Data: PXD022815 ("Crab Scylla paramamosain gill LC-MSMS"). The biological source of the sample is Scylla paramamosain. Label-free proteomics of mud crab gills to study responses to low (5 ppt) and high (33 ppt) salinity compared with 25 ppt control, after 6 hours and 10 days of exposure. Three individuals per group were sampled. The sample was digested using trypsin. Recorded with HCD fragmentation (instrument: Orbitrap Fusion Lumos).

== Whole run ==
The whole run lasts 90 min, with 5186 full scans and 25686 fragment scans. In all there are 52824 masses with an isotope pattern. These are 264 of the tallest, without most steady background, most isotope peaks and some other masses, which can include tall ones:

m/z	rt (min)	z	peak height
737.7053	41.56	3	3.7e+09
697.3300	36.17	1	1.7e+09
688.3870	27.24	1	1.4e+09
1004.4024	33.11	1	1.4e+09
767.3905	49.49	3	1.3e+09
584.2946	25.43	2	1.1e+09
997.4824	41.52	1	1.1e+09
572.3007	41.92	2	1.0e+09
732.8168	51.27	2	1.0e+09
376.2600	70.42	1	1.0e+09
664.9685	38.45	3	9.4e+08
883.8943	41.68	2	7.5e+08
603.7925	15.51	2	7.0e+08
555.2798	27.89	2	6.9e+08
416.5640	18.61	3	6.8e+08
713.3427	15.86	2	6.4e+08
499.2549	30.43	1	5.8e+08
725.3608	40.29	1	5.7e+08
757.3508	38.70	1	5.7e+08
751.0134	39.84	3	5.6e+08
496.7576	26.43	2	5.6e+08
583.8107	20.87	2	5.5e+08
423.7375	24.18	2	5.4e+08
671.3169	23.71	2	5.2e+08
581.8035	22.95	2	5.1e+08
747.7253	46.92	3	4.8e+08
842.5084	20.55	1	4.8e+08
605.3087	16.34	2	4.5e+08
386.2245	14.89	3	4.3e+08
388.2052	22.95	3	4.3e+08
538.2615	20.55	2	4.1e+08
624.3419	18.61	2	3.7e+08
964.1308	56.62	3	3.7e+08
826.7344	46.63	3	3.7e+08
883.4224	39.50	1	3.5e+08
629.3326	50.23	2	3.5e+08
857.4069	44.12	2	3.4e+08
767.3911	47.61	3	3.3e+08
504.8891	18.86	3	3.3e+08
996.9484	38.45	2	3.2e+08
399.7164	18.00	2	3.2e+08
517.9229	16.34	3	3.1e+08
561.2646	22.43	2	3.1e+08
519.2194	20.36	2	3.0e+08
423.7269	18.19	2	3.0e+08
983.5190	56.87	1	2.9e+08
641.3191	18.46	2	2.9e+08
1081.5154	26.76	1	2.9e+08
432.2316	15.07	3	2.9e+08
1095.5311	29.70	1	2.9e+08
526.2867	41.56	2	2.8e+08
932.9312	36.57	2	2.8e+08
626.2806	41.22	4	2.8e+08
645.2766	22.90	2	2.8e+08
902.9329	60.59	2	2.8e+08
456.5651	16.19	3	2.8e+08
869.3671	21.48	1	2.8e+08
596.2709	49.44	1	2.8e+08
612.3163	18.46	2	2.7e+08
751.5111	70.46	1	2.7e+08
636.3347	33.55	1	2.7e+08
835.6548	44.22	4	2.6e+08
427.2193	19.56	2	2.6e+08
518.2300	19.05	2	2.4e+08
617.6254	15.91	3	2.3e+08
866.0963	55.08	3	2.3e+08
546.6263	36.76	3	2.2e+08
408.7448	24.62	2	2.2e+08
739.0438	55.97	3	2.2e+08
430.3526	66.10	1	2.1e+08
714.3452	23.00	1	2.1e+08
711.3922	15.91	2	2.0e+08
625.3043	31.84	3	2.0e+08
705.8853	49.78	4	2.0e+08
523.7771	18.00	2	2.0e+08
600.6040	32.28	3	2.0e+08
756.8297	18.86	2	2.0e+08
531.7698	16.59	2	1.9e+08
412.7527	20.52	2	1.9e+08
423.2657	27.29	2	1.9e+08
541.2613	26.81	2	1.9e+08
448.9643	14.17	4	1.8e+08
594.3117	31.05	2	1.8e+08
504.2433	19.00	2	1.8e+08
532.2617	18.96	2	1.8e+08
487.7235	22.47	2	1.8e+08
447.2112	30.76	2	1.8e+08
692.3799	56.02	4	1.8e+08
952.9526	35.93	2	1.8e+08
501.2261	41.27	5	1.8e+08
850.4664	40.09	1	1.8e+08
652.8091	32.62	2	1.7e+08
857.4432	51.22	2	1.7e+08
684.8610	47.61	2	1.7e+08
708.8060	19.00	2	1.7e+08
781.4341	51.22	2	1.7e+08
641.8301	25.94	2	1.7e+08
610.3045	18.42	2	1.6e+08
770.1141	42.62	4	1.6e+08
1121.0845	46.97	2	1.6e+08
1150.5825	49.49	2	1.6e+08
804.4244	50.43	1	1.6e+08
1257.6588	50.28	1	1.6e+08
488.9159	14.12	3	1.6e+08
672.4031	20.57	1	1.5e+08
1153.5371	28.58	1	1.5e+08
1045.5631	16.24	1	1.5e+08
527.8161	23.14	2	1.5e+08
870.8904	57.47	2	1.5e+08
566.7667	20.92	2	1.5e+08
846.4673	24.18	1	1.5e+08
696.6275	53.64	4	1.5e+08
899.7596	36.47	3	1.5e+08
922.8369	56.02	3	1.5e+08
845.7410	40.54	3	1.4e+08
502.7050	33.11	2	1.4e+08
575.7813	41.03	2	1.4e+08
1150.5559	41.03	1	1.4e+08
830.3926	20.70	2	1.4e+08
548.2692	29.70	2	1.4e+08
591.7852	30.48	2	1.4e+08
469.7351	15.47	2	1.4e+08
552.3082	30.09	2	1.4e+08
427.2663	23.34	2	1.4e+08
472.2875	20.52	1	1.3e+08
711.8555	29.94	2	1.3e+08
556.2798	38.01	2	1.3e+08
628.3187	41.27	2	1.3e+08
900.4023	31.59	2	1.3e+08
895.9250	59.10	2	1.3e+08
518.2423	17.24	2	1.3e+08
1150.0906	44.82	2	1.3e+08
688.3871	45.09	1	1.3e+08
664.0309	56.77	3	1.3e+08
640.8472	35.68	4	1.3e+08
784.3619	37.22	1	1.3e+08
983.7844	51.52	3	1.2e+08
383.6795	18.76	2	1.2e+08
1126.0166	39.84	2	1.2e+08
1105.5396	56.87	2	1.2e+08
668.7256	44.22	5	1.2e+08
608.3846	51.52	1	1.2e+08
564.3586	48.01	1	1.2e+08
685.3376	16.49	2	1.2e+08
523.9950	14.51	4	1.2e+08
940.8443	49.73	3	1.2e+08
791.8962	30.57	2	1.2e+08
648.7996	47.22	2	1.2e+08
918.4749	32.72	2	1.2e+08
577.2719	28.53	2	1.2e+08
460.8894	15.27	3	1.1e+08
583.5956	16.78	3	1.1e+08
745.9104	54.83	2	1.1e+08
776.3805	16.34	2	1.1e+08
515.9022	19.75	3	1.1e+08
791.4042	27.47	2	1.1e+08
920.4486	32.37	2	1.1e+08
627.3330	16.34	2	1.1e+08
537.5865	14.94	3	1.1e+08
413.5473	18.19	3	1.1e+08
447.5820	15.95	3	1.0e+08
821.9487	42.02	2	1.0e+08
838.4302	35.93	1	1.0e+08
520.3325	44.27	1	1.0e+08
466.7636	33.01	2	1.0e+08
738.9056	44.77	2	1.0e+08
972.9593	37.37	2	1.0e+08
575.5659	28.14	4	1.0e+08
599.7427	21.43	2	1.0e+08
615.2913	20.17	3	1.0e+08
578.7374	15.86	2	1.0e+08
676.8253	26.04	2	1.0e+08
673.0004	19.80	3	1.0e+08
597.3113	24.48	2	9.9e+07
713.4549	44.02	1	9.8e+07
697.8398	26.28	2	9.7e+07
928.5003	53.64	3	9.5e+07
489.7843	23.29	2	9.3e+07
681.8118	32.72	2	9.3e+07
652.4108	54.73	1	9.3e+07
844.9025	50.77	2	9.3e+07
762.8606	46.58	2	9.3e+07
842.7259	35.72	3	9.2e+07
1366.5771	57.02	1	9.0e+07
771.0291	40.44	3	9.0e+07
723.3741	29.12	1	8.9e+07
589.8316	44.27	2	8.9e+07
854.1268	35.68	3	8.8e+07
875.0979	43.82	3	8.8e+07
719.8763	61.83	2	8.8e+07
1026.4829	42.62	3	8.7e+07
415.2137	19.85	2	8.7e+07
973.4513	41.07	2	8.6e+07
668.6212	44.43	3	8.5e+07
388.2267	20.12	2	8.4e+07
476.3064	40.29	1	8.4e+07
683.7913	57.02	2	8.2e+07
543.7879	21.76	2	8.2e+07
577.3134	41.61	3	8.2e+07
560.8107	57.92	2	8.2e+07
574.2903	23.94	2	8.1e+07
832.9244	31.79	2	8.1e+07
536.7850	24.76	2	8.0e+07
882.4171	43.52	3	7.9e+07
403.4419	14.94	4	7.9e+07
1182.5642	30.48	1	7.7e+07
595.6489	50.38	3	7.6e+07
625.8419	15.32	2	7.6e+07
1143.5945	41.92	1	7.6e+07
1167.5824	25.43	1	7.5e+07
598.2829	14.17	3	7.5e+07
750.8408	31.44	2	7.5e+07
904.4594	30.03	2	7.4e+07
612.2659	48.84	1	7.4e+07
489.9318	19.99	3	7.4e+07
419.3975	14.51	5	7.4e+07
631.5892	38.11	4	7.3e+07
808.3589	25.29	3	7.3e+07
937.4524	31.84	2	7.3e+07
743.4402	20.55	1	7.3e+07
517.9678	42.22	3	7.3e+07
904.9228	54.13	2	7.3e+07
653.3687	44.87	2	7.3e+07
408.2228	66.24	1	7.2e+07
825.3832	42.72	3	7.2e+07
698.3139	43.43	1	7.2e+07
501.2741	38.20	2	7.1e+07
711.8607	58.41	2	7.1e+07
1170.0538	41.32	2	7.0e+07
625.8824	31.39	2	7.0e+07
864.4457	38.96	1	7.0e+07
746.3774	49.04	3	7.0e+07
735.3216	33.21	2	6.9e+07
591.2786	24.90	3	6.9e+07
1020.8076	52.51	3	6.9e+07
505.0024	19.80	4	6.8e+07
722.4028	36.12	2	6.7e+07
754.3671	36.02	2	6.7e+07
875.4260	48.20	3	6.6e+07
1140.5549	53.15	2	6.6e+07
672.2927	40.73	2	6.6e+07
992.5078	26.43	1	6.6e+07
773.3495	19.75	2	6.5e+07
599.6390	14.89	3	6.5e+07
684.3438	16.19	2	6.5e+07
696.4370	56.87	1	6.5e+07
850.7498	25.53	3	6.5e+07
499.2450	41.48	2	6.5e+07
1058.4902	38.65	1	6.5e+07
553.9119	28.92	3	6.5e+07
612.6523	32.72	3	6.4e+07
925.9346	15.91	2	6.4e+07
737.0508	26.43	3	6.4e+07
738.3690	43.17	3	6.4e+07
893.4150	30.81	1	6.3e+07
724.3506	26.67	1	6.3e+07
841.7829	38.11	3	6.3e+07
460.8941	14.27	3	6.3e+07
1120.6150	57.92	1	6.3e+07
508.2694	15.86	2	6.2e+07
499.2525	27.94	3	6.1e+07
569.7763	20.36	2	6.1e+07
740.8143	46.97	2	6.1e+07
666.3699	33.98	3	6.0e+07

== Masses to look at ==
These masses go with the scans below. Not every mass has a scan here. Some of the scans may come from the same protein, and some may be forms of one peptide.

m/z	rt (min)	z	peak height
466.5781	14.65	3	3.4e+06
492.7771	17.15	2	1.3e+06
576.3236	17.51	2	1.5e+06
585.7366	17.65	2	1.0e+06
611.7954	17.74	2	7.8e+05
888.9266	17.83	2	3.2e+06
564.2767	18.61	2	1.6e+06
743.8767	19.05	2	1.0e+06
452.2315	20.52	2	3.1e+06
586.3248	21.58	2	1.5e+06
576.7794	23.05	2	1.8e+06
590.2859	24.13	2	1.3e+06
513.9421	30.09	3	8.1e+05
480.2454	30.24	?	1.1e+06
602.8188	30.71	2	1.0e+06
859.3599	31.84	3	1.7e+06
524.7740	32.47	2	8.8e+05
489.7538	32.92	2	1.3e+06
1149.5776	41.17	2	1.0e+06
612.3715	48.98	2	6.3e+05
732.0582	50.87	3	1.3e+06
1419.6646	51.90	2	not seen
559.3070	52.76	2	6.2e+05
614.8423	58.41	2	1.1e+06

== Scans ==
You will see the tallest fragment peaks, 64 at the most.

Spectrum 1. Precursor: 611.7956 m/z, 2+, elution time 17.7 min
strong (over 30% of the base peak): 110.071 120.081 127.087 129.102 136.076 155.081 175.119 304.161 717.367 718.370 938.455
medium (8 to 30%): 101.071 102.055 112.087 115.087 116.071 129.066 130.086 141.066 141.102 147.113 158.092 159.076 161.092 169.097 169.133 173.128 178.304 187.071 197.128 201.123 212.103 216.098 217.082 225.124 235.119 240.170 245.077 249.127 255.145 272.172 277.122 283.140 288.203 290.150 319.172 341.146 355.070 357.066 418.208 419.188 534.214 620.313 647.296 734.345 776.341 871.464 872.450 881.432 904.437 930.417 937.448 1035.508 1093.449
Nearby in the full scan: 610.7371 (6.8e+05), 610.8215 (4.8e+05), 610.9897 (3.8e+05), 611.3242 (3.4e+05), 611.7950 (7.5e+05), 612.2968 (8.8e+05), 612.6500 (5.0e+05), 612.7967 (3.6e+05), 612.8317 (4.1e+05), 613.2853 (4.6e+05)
What each peak is:
y1 175.119
y2 272.172
y5 620.313
y6 717.367
y8 937.448
y1-NH3 158.092
y2-NH3 255.145
y3-NH3 418.208
a2 161.092
internal PNA 283.140
imm R-NH3 112.087
imm Y 136.076
Candidate sequences:
  TSPGYPNAYPR (firm)
Protein: Cubilin (O3P69_001286, A0AAW0URK2)

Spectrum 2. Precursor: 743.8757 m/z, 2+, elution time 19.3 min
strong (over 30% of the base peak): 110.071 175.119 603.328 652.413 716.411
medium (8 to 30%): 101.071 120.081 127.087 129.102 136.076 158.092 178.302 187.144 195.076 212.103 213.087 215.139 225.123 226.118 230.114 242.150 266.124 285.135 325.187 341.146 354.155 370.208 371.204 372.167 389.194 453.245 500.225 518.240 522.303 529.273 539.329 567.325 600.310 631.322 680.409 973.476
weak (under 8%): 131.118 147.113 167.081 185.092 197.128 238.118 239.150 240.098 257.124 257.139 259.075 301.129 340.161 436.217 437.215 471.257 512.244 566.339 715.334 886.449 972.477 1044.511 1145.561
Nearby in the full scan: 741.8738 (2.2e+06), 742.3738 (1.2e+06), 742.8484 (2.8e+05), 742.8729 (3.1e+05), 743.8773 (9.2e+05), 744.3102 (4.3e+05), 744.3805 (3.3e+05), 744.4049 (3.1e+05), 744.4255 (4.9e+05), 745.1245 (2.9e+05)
What each peak is:
y1 175.119
y4 529.273
y5 600.310
y6 715.334
y9 972.477
b2 215.139
y1-NH3 158.092
y4-NH3 512.244
b2-H2O 197.128
b3-H2O 325.187
a2 187.144
imm Q 101.071
Candidate sequences:
  TIQTASGIDAPQER (good)
Protein: 6-phosphofructo-2-kinase domain-containing protein (O3P69_005362, A0AAW0UBQ6)

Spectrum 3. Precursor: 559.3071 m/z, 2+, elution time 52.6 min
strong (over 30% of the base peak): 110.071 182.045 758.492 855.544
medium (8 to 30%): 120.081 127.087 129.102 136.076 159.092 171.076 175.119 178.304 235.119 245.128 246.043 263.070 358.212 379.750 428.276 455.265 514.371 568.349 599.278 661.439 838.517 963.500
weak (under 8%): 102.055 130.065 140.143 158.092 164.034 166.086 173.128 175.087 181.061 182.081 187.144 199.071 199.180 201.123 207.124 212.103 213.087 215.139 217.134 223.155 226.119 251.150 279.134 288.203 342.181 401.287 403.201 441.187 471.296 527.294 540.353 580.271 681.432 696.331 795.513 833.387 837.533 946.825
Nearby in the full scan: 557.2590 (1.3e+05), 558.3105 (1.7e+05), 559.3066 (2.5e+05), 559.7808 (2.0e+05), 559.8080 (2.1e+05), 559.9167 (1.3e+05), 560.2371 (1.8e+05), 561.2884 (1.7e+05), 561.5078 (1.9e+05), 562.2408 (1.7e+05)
What each peak is:
y1 175.119
y2 288.203
y3 401.287
y4 514.371
y5 661.439
y6 758.492
y6^2+ 379.750
y7 855.544
y7^2+ 428.276
b2 263.070
y1-NH3 158.092
y7-NH3 838.517
b2-CH4SO 199.071
internal PF-CO 217.134
internal PF 245.128
internal PPF 342.181
internal PFL 358.212
internal PPFL 455.265
internal PFLL 471.296
internal PPFLL 568.349
internal PPFLLI 681.432
imm F 120.081
Candidate sequences:
  DM(+15.99)PPFLLIR (firm)
Protein: Na+/K+/2Cl-cotransporter (O3P69_009012, A0AAW0TSZ5)

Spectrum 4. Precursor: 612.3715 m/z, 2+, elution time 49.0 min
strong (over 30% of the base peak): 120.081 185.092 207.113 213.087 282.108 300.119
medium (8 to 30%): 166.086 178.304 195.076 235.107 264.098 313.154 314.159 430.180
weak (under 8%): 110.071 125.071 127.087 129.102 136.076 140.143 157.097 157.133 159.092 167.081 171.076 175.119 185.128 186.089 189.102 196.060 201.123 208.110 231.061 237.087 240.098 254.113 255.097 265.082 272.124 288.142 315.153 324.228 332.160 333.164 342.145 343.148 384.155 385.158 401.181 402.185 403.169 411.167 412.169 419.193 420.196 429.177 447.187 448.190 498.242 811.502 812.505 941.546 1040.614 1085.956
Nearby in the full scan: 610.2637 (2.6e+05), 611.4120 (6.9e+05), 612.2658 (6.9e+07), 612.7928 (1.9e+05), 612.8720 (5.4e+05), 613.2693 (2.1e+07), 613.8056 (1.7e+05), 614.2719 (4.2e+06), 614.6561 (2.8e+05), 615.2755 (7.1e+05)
What each peak is:
y1 175.119
y7 811.502
b2 185.128
a2 157.133
Candidate sequences:
  LAVEPLLLAER (good)
Protein: NADH dehydrogenase [ubiquinone] 1 alpha subcomplex subunit 13 (O3P69_019298, A0AAW0SZC5)

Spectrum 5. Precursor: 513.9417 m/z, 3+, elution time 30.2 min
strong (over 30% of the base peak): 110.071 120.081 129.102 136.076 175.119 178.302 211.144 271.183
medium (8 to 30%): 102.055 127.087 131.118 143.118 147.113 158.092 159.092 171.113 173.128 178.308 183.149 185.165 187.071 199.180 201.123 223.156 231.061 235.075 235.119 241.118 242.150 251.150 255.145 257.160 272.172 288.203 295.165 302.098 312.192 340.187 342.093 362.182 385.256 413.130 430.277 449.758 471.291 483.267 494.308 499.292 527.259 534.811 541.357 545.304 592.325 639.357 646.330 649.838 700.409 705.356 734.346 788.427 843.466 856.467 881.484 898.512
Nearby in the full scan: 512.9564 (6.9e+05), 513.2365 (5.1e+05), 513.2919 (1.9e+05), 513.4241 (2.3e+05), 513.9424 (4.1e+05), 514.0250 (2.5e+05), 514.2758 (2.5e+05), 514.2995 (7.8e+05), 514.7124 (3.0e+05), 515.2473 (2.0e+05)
What each peak is:
y1 175.119
y2 272.172
y4 541.357
y4^2+ 271.183
y7 898.512
y7^2+ 449.758
y8^2+ 499.292
y9^2+ 534.811
y10^2+ 592.325
y11^2+ 649.838
b2 242.150
y1-NH3 158.092
y2-NH3 255.145
y5-NH3 639.357
y7-NH3 881.484
y12-NH3^2+ 705.356
internal DDA 302.098
imm E 102.055
Candidate sequences:
  IQDDAVELDLRPR (firm)
Protein: Dolichyl-diphosphooligosaccharide--protein glycosyltransferase subunit 1 (O3P69_016431, A0AAW0TE59)

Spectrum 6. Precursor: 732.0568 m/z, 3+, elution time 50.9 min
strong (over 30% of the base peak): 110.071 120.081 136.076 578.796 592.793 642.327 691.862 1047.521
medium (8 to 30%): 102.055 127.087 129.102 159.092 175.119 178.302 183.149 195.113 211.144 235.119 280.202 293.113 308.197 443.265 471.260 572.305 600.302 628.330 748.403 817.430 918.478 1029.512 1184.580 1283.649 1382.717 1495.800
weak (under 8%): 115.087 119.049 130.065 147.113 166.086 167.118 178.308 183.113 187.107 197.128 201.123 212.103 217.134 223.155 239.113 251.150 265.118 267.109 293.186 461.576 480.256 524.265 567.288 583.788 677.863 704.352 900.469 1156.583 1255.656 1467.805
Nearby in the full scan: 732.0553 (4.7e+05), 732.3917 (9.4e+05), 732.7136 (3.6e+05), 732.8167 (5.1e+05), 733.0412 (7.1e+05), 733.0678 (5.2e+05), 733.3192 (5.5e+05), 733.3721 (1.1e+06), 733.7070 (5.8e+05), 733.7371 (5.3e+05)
What each peak is: -
Candidate sequences: none found

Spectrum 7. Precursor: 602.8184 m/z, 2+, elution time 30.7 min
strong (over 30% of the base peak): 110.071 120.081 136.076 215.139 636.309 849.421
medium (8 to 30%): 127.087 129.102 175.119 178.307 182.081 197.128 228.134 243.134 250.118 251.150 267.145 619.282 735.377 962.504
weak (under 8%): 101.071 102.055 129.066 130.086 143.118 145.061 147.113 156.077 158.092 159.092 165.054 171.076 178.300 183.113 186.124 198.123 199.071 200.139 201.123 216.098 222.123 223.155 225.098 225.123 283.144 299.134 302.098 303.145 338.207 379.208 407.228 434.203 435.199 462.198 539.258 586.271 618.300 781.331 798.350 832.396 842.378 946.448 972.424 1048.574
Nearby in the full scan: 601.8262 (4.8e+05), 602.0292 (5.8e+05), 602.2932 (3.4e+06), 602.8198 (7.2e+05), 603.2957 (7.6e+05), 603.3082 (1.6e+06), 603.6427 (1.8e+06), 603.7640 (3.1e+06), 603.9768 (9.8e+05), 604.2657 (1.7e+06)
What each peak is:
y1 175.119
y4 539.258
y5 636.309
y6 735.377
y7 849.421
y8 962.504
b2 243.134
y1-NH3 158.092
y3-NH3 435.199
y5-H2O 618.300
y5-NH3 619.282
y7-NH3 832.396
b2-H2O 225.123
b3-H2O 338.207
a1 102.055
a2 215.139
internal VP 197.128
internal LN-CO 200.139
internal LN 228.134
internal PSN 299.134
internal PSNY 462.198
imm Y 136.076
Candidate sequences:
  ELLNVPSNYR (firm)
Protein: phosphoserine transaminase (O3P69_018186, A0AAW0TJ91)

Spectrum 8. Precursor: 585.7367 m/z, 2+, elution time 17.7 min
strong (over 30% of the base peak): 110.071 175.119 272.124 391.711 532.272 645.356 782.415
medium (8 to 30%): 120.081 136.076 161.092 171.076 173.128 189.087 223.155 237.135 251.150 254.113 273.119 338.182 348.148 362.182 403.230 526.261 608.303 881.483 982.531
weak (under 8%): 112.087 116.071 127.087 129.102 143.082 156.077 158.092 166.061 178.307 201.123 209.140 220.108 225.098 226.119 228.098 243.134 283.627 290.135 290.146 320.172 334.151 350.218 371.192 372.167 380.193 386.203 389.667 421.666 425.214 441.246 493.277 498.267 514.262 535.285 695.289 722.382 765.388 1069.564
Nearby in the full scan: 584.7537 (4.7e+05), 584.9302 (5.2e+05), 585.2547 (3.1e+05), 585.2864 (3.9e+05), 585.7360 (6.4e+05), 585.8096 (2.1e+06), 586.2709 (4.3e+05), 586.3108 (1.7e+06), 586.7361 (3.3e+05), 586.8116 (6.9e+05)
What each peak is:
b2 225.098
b3 372.167
b5^2+ 283.627
b6 695.289
b6^2+ 348.148
b7^2+ 421.666
imm H 110.071
imm F 120.081
imm Y 136.076
Candidate sequences:
  HSFHGEM(+15.99)FY (speculative)
Protein: VWFD domain-containing protein (O3P69_005901, A0AAW0U7J7), if the peptide is right

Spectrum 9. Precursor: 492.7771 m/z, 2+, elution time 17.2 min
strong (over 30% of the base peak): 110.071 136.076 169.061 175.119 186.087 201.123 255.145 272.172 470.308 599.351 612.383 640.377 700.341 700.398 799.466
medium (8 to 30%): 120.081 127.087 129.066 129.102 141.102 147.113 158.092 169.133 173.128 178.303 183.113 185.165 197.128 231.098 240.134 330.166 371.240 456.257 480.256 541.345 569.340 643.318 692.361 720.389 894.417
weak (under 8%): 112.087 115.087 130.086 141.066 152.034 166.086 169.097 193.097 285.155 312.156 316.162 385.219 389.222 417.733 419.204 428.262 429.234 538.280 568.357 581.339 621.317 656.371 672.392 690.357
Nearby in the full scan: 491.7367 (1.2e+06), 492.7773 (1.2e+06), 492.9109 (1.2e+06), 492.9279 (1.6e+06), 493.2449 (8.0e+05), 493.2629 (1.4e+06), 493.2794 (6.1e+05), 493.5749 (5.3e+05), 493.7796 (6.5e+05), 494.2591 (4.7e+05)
What each peak is:
y1 175.119
y2 272.172
y3 371.240
y4 470.308
y5 599.351
y6 700.398
y7 799.466
b2 186.087
b3 285.155
y2-NH3 255.145
y5-H2O 581.339
b2-NH3 169.061
a2 158.092
internal VTE-H2O 312.156
internal VTE 330.166
internal VTEV 429.234
imm R-NH3 112.087
Candidate sequences:
  GQVTEVVPR (firm)
Protein: phosphoserine transaminase (O3P69_018186, A0AAW0TJ91)

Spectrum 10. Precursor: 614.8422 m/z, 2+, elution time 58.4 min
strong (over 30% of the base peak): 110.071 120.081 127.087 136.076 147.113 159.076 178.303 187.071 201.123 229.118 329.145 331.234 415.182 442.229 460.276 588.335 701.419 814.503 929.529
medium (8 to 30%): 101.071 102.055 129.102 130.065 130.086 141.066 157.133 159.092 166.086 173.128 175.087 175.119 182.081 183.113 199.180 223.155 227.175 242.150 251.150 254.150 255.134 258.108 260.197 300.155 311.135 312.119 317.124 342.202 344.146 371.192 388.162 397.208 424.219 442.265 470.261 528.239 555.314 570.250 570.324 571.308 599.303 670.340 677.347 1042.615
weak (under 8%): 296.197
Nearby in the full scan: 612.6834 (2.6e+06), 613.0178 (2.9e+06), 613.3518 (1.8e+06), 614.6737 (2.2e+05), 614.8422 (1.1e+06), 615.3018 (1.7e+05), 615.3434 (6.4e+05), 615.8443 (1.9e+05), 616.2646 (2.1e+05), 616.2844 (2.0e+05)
What each peak is:
y1 147.113
y2 260.197
y3 331.234
y4 460.276
y5 588.335
y6 701.419
y7 814.503
y8 929.529
y9 1042.615
b2 187.071
b3 300.155
b4 415.182
y1-H2O 129.102
y1-NH3 130.086
y4-H2O 442.265
y5-H2O 570.324
y5-NH3 571.308
a2 159.076
internal QEA-H2O 311.135
internal QEA 329.145
internal LDL 342.202
internal IQE 371.192
internal IQEA 442.229
internal DLIQ 470.261
imm Q 101.071
imm E 102.055
Candidate sequences:
  DALDLIQEAIK (firm)
Protein: Enolase (O3P69_015261, A0AAW0T5Y7)

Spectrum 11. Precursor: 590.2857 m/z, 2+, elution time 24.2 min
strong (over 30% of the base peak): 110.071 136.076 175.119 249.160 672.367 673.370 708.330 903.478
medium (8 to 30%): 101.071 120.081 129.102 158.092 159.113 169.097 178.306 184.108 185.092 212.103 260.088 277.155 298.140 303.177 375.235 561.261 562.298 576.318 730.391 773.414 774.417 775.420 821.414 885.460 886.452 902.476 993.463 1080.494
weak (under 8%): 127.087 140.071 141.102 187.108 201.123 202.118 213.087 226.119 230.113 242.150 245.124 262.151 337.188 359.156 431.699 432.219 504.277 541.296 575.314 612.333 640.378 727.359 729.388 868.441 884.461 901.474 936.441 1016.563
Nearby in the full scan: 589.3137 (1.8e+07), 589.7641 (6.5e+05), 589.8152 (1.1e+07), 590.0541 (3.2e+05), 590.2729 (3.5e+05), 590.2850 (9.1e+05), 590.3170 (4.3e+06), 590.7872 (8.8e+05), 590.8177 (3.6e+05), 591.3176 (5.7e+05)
What each peak is:
y1 175.119
y2 303.177
y3 432.219
y4 561.261
y5 708.330
y6 821.414
y7 936.441
y8 993.463
y9 1080.494
b2 187.108
b4 359.156
y1-NH3 158.092
b2-H2O 169.097
b3-H2O 226.119
a2 159.113
internal SGD 260.088
imm Q 101.071
imm F 120.081
Candidate sequences:
  VSGDIFEEQR (firm)
Protein: VWFD domain-containing protein (O3P69_005901, A0AAW0U7J7)

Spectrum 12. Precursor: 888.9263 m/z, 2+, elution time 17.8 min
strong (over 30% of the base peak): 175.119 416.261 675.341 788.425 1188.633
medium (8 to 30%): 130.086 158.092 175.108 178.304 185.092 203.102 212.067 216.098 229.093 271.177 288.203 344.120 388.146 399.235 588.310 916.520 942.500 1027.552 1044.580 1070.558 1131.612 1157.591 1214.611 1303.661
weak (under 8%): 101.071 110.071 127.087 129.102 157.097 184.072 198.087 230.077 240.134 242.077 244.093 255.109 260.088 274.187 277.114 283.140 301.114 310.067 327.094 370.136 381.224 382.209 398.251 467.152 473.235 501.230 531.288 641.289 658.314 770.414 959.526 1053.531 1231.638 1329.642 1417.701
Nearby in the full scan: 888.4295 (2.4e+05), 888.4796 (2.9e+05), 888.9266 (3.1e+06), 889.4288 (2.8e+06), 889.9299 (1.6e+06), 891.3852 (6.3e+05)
What each peak is: -
Candidate sequences: no peptide assigned

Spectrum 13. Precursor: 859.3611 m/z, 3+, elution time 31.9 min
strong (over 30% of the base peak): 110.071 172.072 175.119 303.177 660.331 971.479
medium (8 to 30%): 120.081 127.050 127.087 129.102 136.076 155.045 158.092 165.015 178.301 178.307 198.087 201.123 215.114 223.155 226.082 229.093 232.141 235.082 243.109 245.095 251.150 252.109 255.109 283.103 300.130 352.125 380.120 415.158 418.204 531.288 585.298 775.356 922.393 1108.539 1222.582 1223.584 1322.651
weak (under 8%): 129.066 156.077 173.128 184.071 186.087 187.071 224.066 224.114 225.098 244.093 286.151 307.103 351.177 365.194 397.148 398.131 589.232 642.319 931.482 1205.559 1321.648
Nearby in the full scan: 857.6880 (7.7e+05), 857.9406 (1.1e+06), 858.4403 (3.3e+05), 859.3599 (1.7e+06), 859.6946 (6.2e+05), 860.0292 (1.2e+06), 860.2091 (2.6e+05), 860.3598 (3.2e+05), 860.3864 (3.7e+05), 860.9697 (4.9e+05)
What each peak is: -
Candidate sequences: unknown

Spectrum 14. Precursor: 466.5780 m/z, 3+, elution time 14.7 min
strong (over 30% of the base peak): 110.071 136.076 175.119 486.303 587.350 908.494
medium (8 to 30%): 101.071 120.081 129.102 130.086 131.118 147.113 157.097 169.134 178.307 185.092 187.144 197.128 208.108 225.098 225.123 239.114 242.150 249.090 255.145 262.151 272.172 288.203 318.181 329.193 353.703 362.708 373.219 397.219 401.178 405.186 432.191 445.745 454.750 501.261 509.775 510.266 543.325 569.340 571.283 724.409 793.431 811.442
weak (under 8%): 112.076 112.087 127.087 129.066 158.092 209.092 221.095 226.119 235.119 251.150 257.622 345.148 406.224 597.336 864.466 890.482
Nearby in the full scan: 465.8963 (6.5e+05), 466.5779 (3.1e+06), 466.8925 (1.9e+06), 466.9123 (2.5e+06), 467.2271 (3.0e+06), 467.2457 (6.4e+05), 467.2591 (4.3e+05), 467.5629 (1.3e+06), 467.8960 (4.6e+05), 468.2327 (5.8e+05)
What each peak is:
y1 175.119
y2 272.172
y3 373.219
y4 486.303
y5 587.350
y6 724.409
y6^2+ 362.708
y7 811.442
y7^2+ 406.224
y8 908.494
y8^2+ 454.750
b2 249.090
y1-NH3 158.092
y2-NH3 255.145
y5-H2O 569.340
y6-H2O^2+ 353.703
y7-H2O 793.431
y7-H2O^2+ 397.219
y8-H2O 890.482
y8-H2O^2+ 445.745
y9-H2O^2+ 509.775
y9-NH3^2+ 510.266
b2-CH4SO 185.092
a2 221.095
internal SH 225.098
internal QP 226.119
internal HT 239.114
internal LQ 242.150
imm Q 101.071
imm H 110.071
imm R-NH3 112.087
Candidate sequences:
  M(+15.99)TLQPSHTITPR (firm)
Protein: VWFD domain-containing protein (O3P69_005901, A0AAW0U7J7)

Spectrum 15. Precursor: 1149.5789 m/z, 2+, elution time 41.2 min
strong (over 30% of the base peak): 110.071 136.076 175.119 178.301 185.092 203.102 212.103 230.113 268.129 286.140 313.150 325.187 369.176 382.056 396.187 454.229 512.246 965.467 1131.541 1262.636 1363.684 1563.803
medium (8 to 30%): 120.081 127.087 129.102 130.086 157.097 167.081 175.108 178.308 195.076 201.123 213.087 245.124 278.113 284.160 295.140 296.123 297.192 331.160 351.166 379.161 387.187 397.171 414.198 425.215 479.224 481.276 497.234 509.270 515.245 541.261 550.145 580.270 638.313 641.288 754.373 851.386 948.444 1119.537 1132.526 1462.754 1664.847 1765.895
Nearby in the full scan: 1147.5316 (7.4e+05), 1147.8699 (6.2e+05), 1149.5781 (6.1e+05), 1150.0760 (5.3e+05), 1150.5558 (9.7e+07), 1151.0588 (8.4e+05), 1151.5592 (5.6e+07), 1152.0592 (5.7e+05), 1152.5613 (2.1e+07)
What each peak is:
y1 175.119
y3 425.215
y4 512.246
y5 641.288
y6 754.373
y8 965.467
y11 1262.636
y12 1363.684
y13 1462.754
y14 1563.803
y15 1664.847
y16 1765.895
b2 203.102
y2-NH3 245.124
y7-NH3 851.386
y8-NH3 948.444
y10-H2O 1131.541
y10-NH3 1132.526
b2-H2O 185.092
b3-H2O 286.140
b4-H2O 387.187
b5-H2O 515.245
a2 175.108
internal TV 201.123
internal PN 212.103
internal TQ 230.113
internal TTQ-H2O 313.150
internal PNI 325.187
internal TTQ 331.160
internal PSPN 396.187
internal PNIE 454.229
internal PSPNI 509.270
internal PNIES 541.261
internal PSPNIE 638.313
imm Y 136.076
Candidate sequences:
  TTTTQTTTVTLPSPNIESYSR (firm)
Protein: Dolichyl-diphosphooligosaccharide--protein glycosyltransferase subunit 1 (O3P69_016431, A0AAW0TE59)

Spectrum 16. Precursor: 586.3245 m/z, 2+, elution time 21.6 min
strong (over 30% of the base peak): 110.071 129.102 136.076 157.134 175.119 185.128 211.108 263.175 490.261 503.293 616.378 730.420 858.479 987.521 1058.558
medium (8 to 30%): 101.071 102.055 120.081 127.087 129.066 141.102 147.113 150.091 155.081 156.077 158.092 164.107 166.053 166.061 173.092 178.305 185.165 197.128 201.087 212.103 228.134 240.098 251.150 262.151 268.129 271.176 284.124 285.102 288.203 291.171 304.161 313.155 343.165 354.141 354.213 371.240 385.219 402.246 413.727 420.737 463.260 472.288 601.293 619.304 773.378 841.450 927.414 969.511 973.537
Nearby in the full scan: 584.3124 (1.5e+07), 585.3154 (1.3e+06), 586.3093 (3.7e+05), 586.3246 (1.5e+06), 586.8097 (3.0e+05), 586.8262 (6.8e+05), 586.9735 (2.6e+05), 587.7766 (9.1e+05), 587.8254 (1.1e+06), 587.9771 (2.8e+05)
What each peak is:
y1 175.119
y2 288.203
y3 402.246
y4 503.293
y5 616.378
y6 730.420
y7 858.479
y8 987.521
y9 1058.558
b2 185.128
y1-NH3 158.092
y2-NH3 271.176
y3-NH3 385.219
y7-NH3 841.450
y7-H2O^2+ 420.737
y8-H2O 969.511
a2 157.134
imm Q 101.071
imm E 102.055
Candidate sequences:
  IAEQNITNLR (firm)
Protein: 6-phosphofructo-2-kinase domain-containing protein (O3P69_005362, A0AAW0UBQ6)

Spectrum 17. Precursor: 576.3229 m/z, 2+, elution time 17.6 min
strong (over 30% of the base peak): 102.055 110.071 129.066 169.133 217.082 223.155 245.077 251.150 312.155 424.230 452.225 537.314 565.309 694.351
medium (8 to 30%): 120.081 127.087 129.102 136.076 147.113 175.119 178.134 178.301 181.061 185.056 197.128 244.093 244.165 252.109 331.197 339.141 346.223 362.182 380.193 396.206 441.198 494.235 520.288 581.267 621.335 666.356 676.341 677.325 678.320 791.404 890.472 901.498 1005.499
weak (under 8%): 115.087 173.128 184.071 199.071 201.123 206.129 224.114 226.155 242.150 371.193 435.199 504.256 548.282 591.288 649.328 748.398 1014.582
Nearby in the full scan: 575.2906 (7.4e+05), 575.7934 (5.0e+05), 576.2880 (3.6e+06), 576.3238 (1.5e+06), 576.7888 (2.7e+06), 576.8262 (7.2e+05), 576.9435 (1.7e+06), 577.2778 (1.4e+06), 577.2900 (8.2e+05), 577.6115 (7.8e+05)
What each peak is:
y1 147.113
y2 244.165
y3 331.197
y8 901.498
y9 1014.582
b2 251.150
b5 621.335
y1-H2O 129.102
y2-H2O 226.155
b3-H2O 346.223
b8-H2O 890.472
a2 223.155
internal IQE 371.193
imm E 102.055
imm H 110.071
Candidate sequences:
  HLIQELSSPK (good)
Protein: VWFD domain-containing protein (O3P69_005901, A0AAW0U7J7)

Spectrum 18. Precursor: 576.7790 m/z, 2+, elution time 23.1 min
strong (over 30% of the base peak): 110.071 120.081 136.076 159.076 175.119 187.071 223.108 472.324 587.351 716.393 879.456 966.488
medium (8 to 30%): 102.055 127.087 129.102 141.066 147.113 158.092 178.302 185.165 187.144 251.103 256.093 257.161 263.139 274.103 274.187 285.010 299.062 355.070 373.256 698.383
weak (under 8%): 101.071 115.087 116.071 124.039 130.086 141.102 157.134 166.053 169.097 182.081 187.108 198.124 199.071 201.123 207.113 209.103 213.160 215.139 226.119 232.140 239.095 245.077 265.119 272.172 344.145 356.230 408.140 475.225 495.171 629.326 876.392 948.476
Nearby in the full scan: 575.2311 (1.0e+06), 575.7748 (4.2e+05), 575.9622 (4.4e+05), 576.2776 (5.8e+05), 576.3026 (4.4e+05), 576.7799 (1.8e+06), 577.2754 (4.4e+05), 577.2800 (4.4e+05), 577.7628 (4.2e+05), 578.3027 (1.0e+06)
What each peak is:
y1 175.119
y2 274.187
y3 373.256
y4 472.324
y5 587.351
y6 716.393
y7 879.456
y8 966.488
b2 187.071
b3 274.103
y1-NH3 158.092
y2-NH3 257.161
y3-NH3 356.230
y6-H2O 698.383
y8-H2O 948.476
b3-H2O 256.093
a2 159.076
internal SY-CO 223.108
internal ED 245.077
internal SY 251.103
internal EDV 344.145
internal YED 408.140
internal SYED 495.171
imm E 102.055
imm Y 136.076
Candidate sequences:
  GESYEDVVVR (firm)
Protein: 6-phosphofructo-2-kinase domain-containing protein (O3P69_005362, A0AAW0UBQ6)

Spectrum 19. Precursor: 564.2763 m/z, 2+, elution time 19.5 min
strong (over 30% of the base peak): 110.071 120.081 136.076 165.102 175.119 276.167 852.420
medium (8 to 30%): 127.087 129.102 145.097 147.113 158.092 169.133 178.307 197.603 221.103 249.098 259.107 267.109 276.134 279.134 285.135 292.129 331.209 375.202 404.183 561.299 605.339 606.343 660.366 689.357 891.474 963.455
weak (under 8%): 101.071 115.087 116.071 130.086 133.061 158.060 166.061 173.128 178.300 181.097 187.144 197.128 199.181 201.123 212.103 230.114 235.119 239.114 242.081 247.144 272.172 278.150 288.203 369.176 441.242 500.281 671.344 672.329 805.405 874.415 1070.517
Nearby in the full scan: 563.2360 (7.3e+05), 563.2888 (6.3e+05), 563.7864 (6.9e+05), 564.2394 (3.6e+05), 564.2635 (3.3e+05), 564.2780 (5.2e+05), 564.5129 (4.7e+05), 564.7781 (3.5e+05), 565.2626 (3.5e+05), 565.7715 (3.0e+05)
What each peak is:
y1 175.119
y2 276.167
y5 561.299
y6 689.357
y7 852.420
b2 276.134
y1-NH3 158.092
y6-H2O 671.344
y6-NH3 672.329
y8-NH3 963.455
b2-NH3 259.107
internal QY 292.129
imm Q 101.071
imm F 120.081
imm Y 136.076
Candidate sequences:
  FQYQAVDTR (firm)
Protein: Cubilin (O3P69_001286, A0AAW0URK2)

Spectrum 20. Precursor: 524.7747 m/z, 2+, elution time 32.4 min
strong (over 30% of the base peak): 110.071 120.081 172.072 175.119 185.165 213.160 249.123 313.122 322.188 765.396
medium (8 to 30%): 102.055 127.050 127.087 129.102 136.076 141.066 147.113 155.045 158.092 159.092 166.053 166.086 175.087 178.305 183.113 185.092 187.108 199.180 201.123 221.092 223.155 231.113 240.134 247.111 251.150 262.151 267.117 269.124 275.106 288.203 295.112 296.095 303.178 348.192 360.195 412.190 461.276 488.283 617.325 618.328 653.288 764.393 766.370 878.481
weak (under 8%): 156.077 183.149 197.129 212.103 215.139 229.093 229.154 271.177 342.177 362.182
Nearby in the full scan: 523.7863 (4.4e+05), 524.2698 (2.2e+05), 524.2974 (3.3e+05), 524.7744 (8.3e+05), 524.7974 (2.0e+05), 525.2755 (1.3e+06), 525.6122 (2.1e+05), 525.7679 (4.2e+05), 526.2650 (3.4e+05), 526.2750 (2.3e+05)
What each peak is:
y1 175.119
y2 288.203
y4 488.283
y5 617.325
y6 764.393
b2 172.072
y1-NH3 158.092
y2-NH3 271.177
b2-NH3 155.045
imm E 102.055
imm F 120.081
Candidate sequences:
  GNIFEAEIR (firm)
Protein: VWFD domain-containing protein (O3P69_005901, A0AAW0U7J7)

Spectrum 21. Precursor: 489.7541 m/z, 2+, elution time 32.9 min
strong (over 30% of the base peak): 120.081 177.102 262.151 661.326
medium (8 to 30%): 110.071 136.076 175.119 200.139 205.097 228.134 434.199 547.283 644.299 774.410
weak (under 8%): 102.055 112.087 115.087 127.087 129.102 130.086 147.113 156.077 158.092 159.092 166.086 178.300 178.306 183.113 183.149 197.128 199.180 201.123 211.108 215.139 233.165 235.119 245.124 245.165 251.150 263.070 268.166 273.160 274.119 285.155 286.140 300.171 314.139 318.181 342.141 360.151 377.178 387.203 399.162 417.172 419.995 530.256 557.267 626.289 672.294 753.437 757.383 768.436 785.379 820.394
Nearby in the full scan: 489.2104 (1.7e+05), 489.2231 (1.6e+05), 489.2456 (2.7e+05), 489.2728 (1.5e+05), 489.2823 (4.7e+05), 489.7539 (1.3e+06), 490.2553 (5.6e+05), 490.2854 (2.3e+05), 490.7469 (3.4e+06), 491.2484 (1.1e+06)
What each peak is:
y1 175.119
y2 262.151
y3 377.178
y4 434.199
y5 547.283
y6 661.326
y7 774.410
b2 205.097
b3 318.181
y1-NH3 158.092
y2-NH3 245.124
y3-NH3 360.151
y4-NH3 417.172
y5-NH3 530.256
y6-NH3 644.299
y7-NH3 757.383
b3-H2O 300.171
a2 177.102
internal LN-CO 200.139
internal LN 228.134
internal NLG 285.155
internal LGD 286.140
imm R-NH3 112.087
imm F 120.081
Candidate sequences:
  GFLNLGDSR (firm)
Protein: VWFD domain-containing protein (O3P69_005901, A0AAW0U7J7)

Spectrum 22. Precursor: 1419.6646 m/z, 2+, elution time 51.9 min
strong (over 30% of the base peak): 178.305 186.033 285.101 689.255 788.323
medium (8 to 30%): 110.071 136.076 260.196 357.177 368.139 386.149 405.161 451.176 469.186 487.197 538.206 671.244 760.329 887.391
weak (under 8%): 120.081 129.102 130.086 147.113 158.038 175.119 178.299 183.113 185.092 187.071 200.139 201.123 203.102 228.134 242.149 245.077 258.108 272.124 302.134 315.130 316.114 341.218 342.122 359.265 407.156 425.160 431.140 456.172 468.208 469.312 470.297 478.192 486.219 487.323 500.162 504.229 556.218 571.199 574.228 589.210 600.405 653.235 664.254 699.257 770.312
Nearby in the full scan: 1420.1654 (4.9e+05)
What each peak is: -
Candidate sequences: no peptide assigned

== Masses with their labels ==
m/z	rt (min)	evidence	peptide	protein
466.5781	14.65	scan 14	M(+15.99)TLQPSHTITPR	VWFD domain-containing protein (A0AAW0U7J7)
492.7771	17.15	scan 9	GQVTEVVPR	phosphoserine transaminase (A0AAW0TJ91)
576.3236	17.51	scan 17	HLIQELSSPK	VWFD domain-containing protein (A0AAW0U7J7)
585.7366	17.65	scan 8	HSFHGEM(+15.99)FY (only a guess)	VWFD domain-containing protein (A0AAW0U7J7), if the peptide is right
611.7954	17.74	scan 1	TSPGYPNAYPR	Cubilin (A0AAW0URK2)
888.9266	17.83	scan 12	not assigned	-
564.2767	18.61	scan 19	FQYQAVDTR	Cubilin (A0AAW0URK2)
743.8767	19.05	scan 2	TIQTASGIDAPQER	6-phosphofructo-2-kinase domain-containing protein (A0AAW0UBQ6)
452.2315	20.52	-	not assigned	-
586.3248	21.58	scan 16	IAEQNITNLR	6-phosphofructo-2-kinase domain-containing protein (A0AAW0UBQ6)
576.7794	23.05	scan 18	GESYEDVVVR	6-phosphofructo-2-kinase domain-containing protein (A0AAW0UBQ6)
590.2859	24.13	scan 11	VSGDIFEEQR	VWFD domain-containing protein (A0AAW0U7J7)
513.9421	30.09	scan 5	IQDDAVELDLRPR	Dolichyl-diphosphooligosaccharide--protein glycosyltransferase subunit 1 (A0AAW0TE59)
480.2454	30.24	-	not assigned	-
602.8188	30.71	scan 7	ELLNVPSNYR	phosphoserine transaminase (A0AAW0TJ91)
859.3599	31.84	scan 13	not assigned	-
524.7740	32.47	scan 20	GNIFEAEIR	VWFD domain-containing protein (A0AAW0U7J7)
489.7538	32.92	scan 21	GFLNLGDSR	VWFD domain-containing protein (A0AAW0U7J7)
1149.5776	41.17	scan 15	TTTTQTTTVTLPSPNIESYSR	Dolichyl-diphosphooligosaccharide--protein glycosyltransferase subunit 1 (A0AAW0TE59)
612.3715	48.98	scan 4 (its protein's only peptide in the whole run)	LAVEPLLLAER	NADH dehydrogenase [ubiquinone] 1 alpha subcomplex subunit 13 (A0AAW0SZC5) (rests on one peptide)
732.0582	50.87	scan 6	not assigned	-
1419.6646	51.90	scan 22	not assigned	-
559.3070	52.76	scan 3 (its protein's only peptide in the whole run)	DM(+15.99)PPFLLIR	Na+/K+/2Cl-cotransporter (A0AAW0TSZ5) (rests on one peptide)
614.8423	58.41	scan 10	DALDLIQEAIK	Enolase (A0AAW0T5Y7)

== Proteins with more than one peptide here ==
- Scans 1 and 19: 2 peptides of Cubilin (O3P69_001286, A0AAW0URK2). These scans cover residues 2181-2191 and 2720-2728 of its 4429 residues.
- Scans 2, 16 and 18: 3 peptides of 6-phosphofructo-2-kinase domain-containing protein (O3P69_005362, A0AAW0UBQ6). These scans cover residues 142-151, 160-173 and 216-225 of its 322 residues.
- Scans 5 and 15: 2 peptides of Dolichyl-diphosphooligosaccharide--protein glycosyltransferase subunit 1 (O3P69_016431, A0AAW0TE59). These scans cover residues 165-185 and 304-316 of its 604 residues.
- Scans 7 and 9: 2 peptides of phosphoserine transaminase (O3P69_018186, A0AAW0TJ91). These scans cover residues 227-236 and 282-290 of its 513 residues.
- Scans 11, 14, 17, 20 and 21: 5 peptides of VWFD domain-containing protein (O3P69_005901, A0AAW0U7J7). These scans cover residues 376-385, 1684-1692, 1873-1884, 1899-1907 and 3977-3986 of its 5729 residues. Scan 8 may belong here too.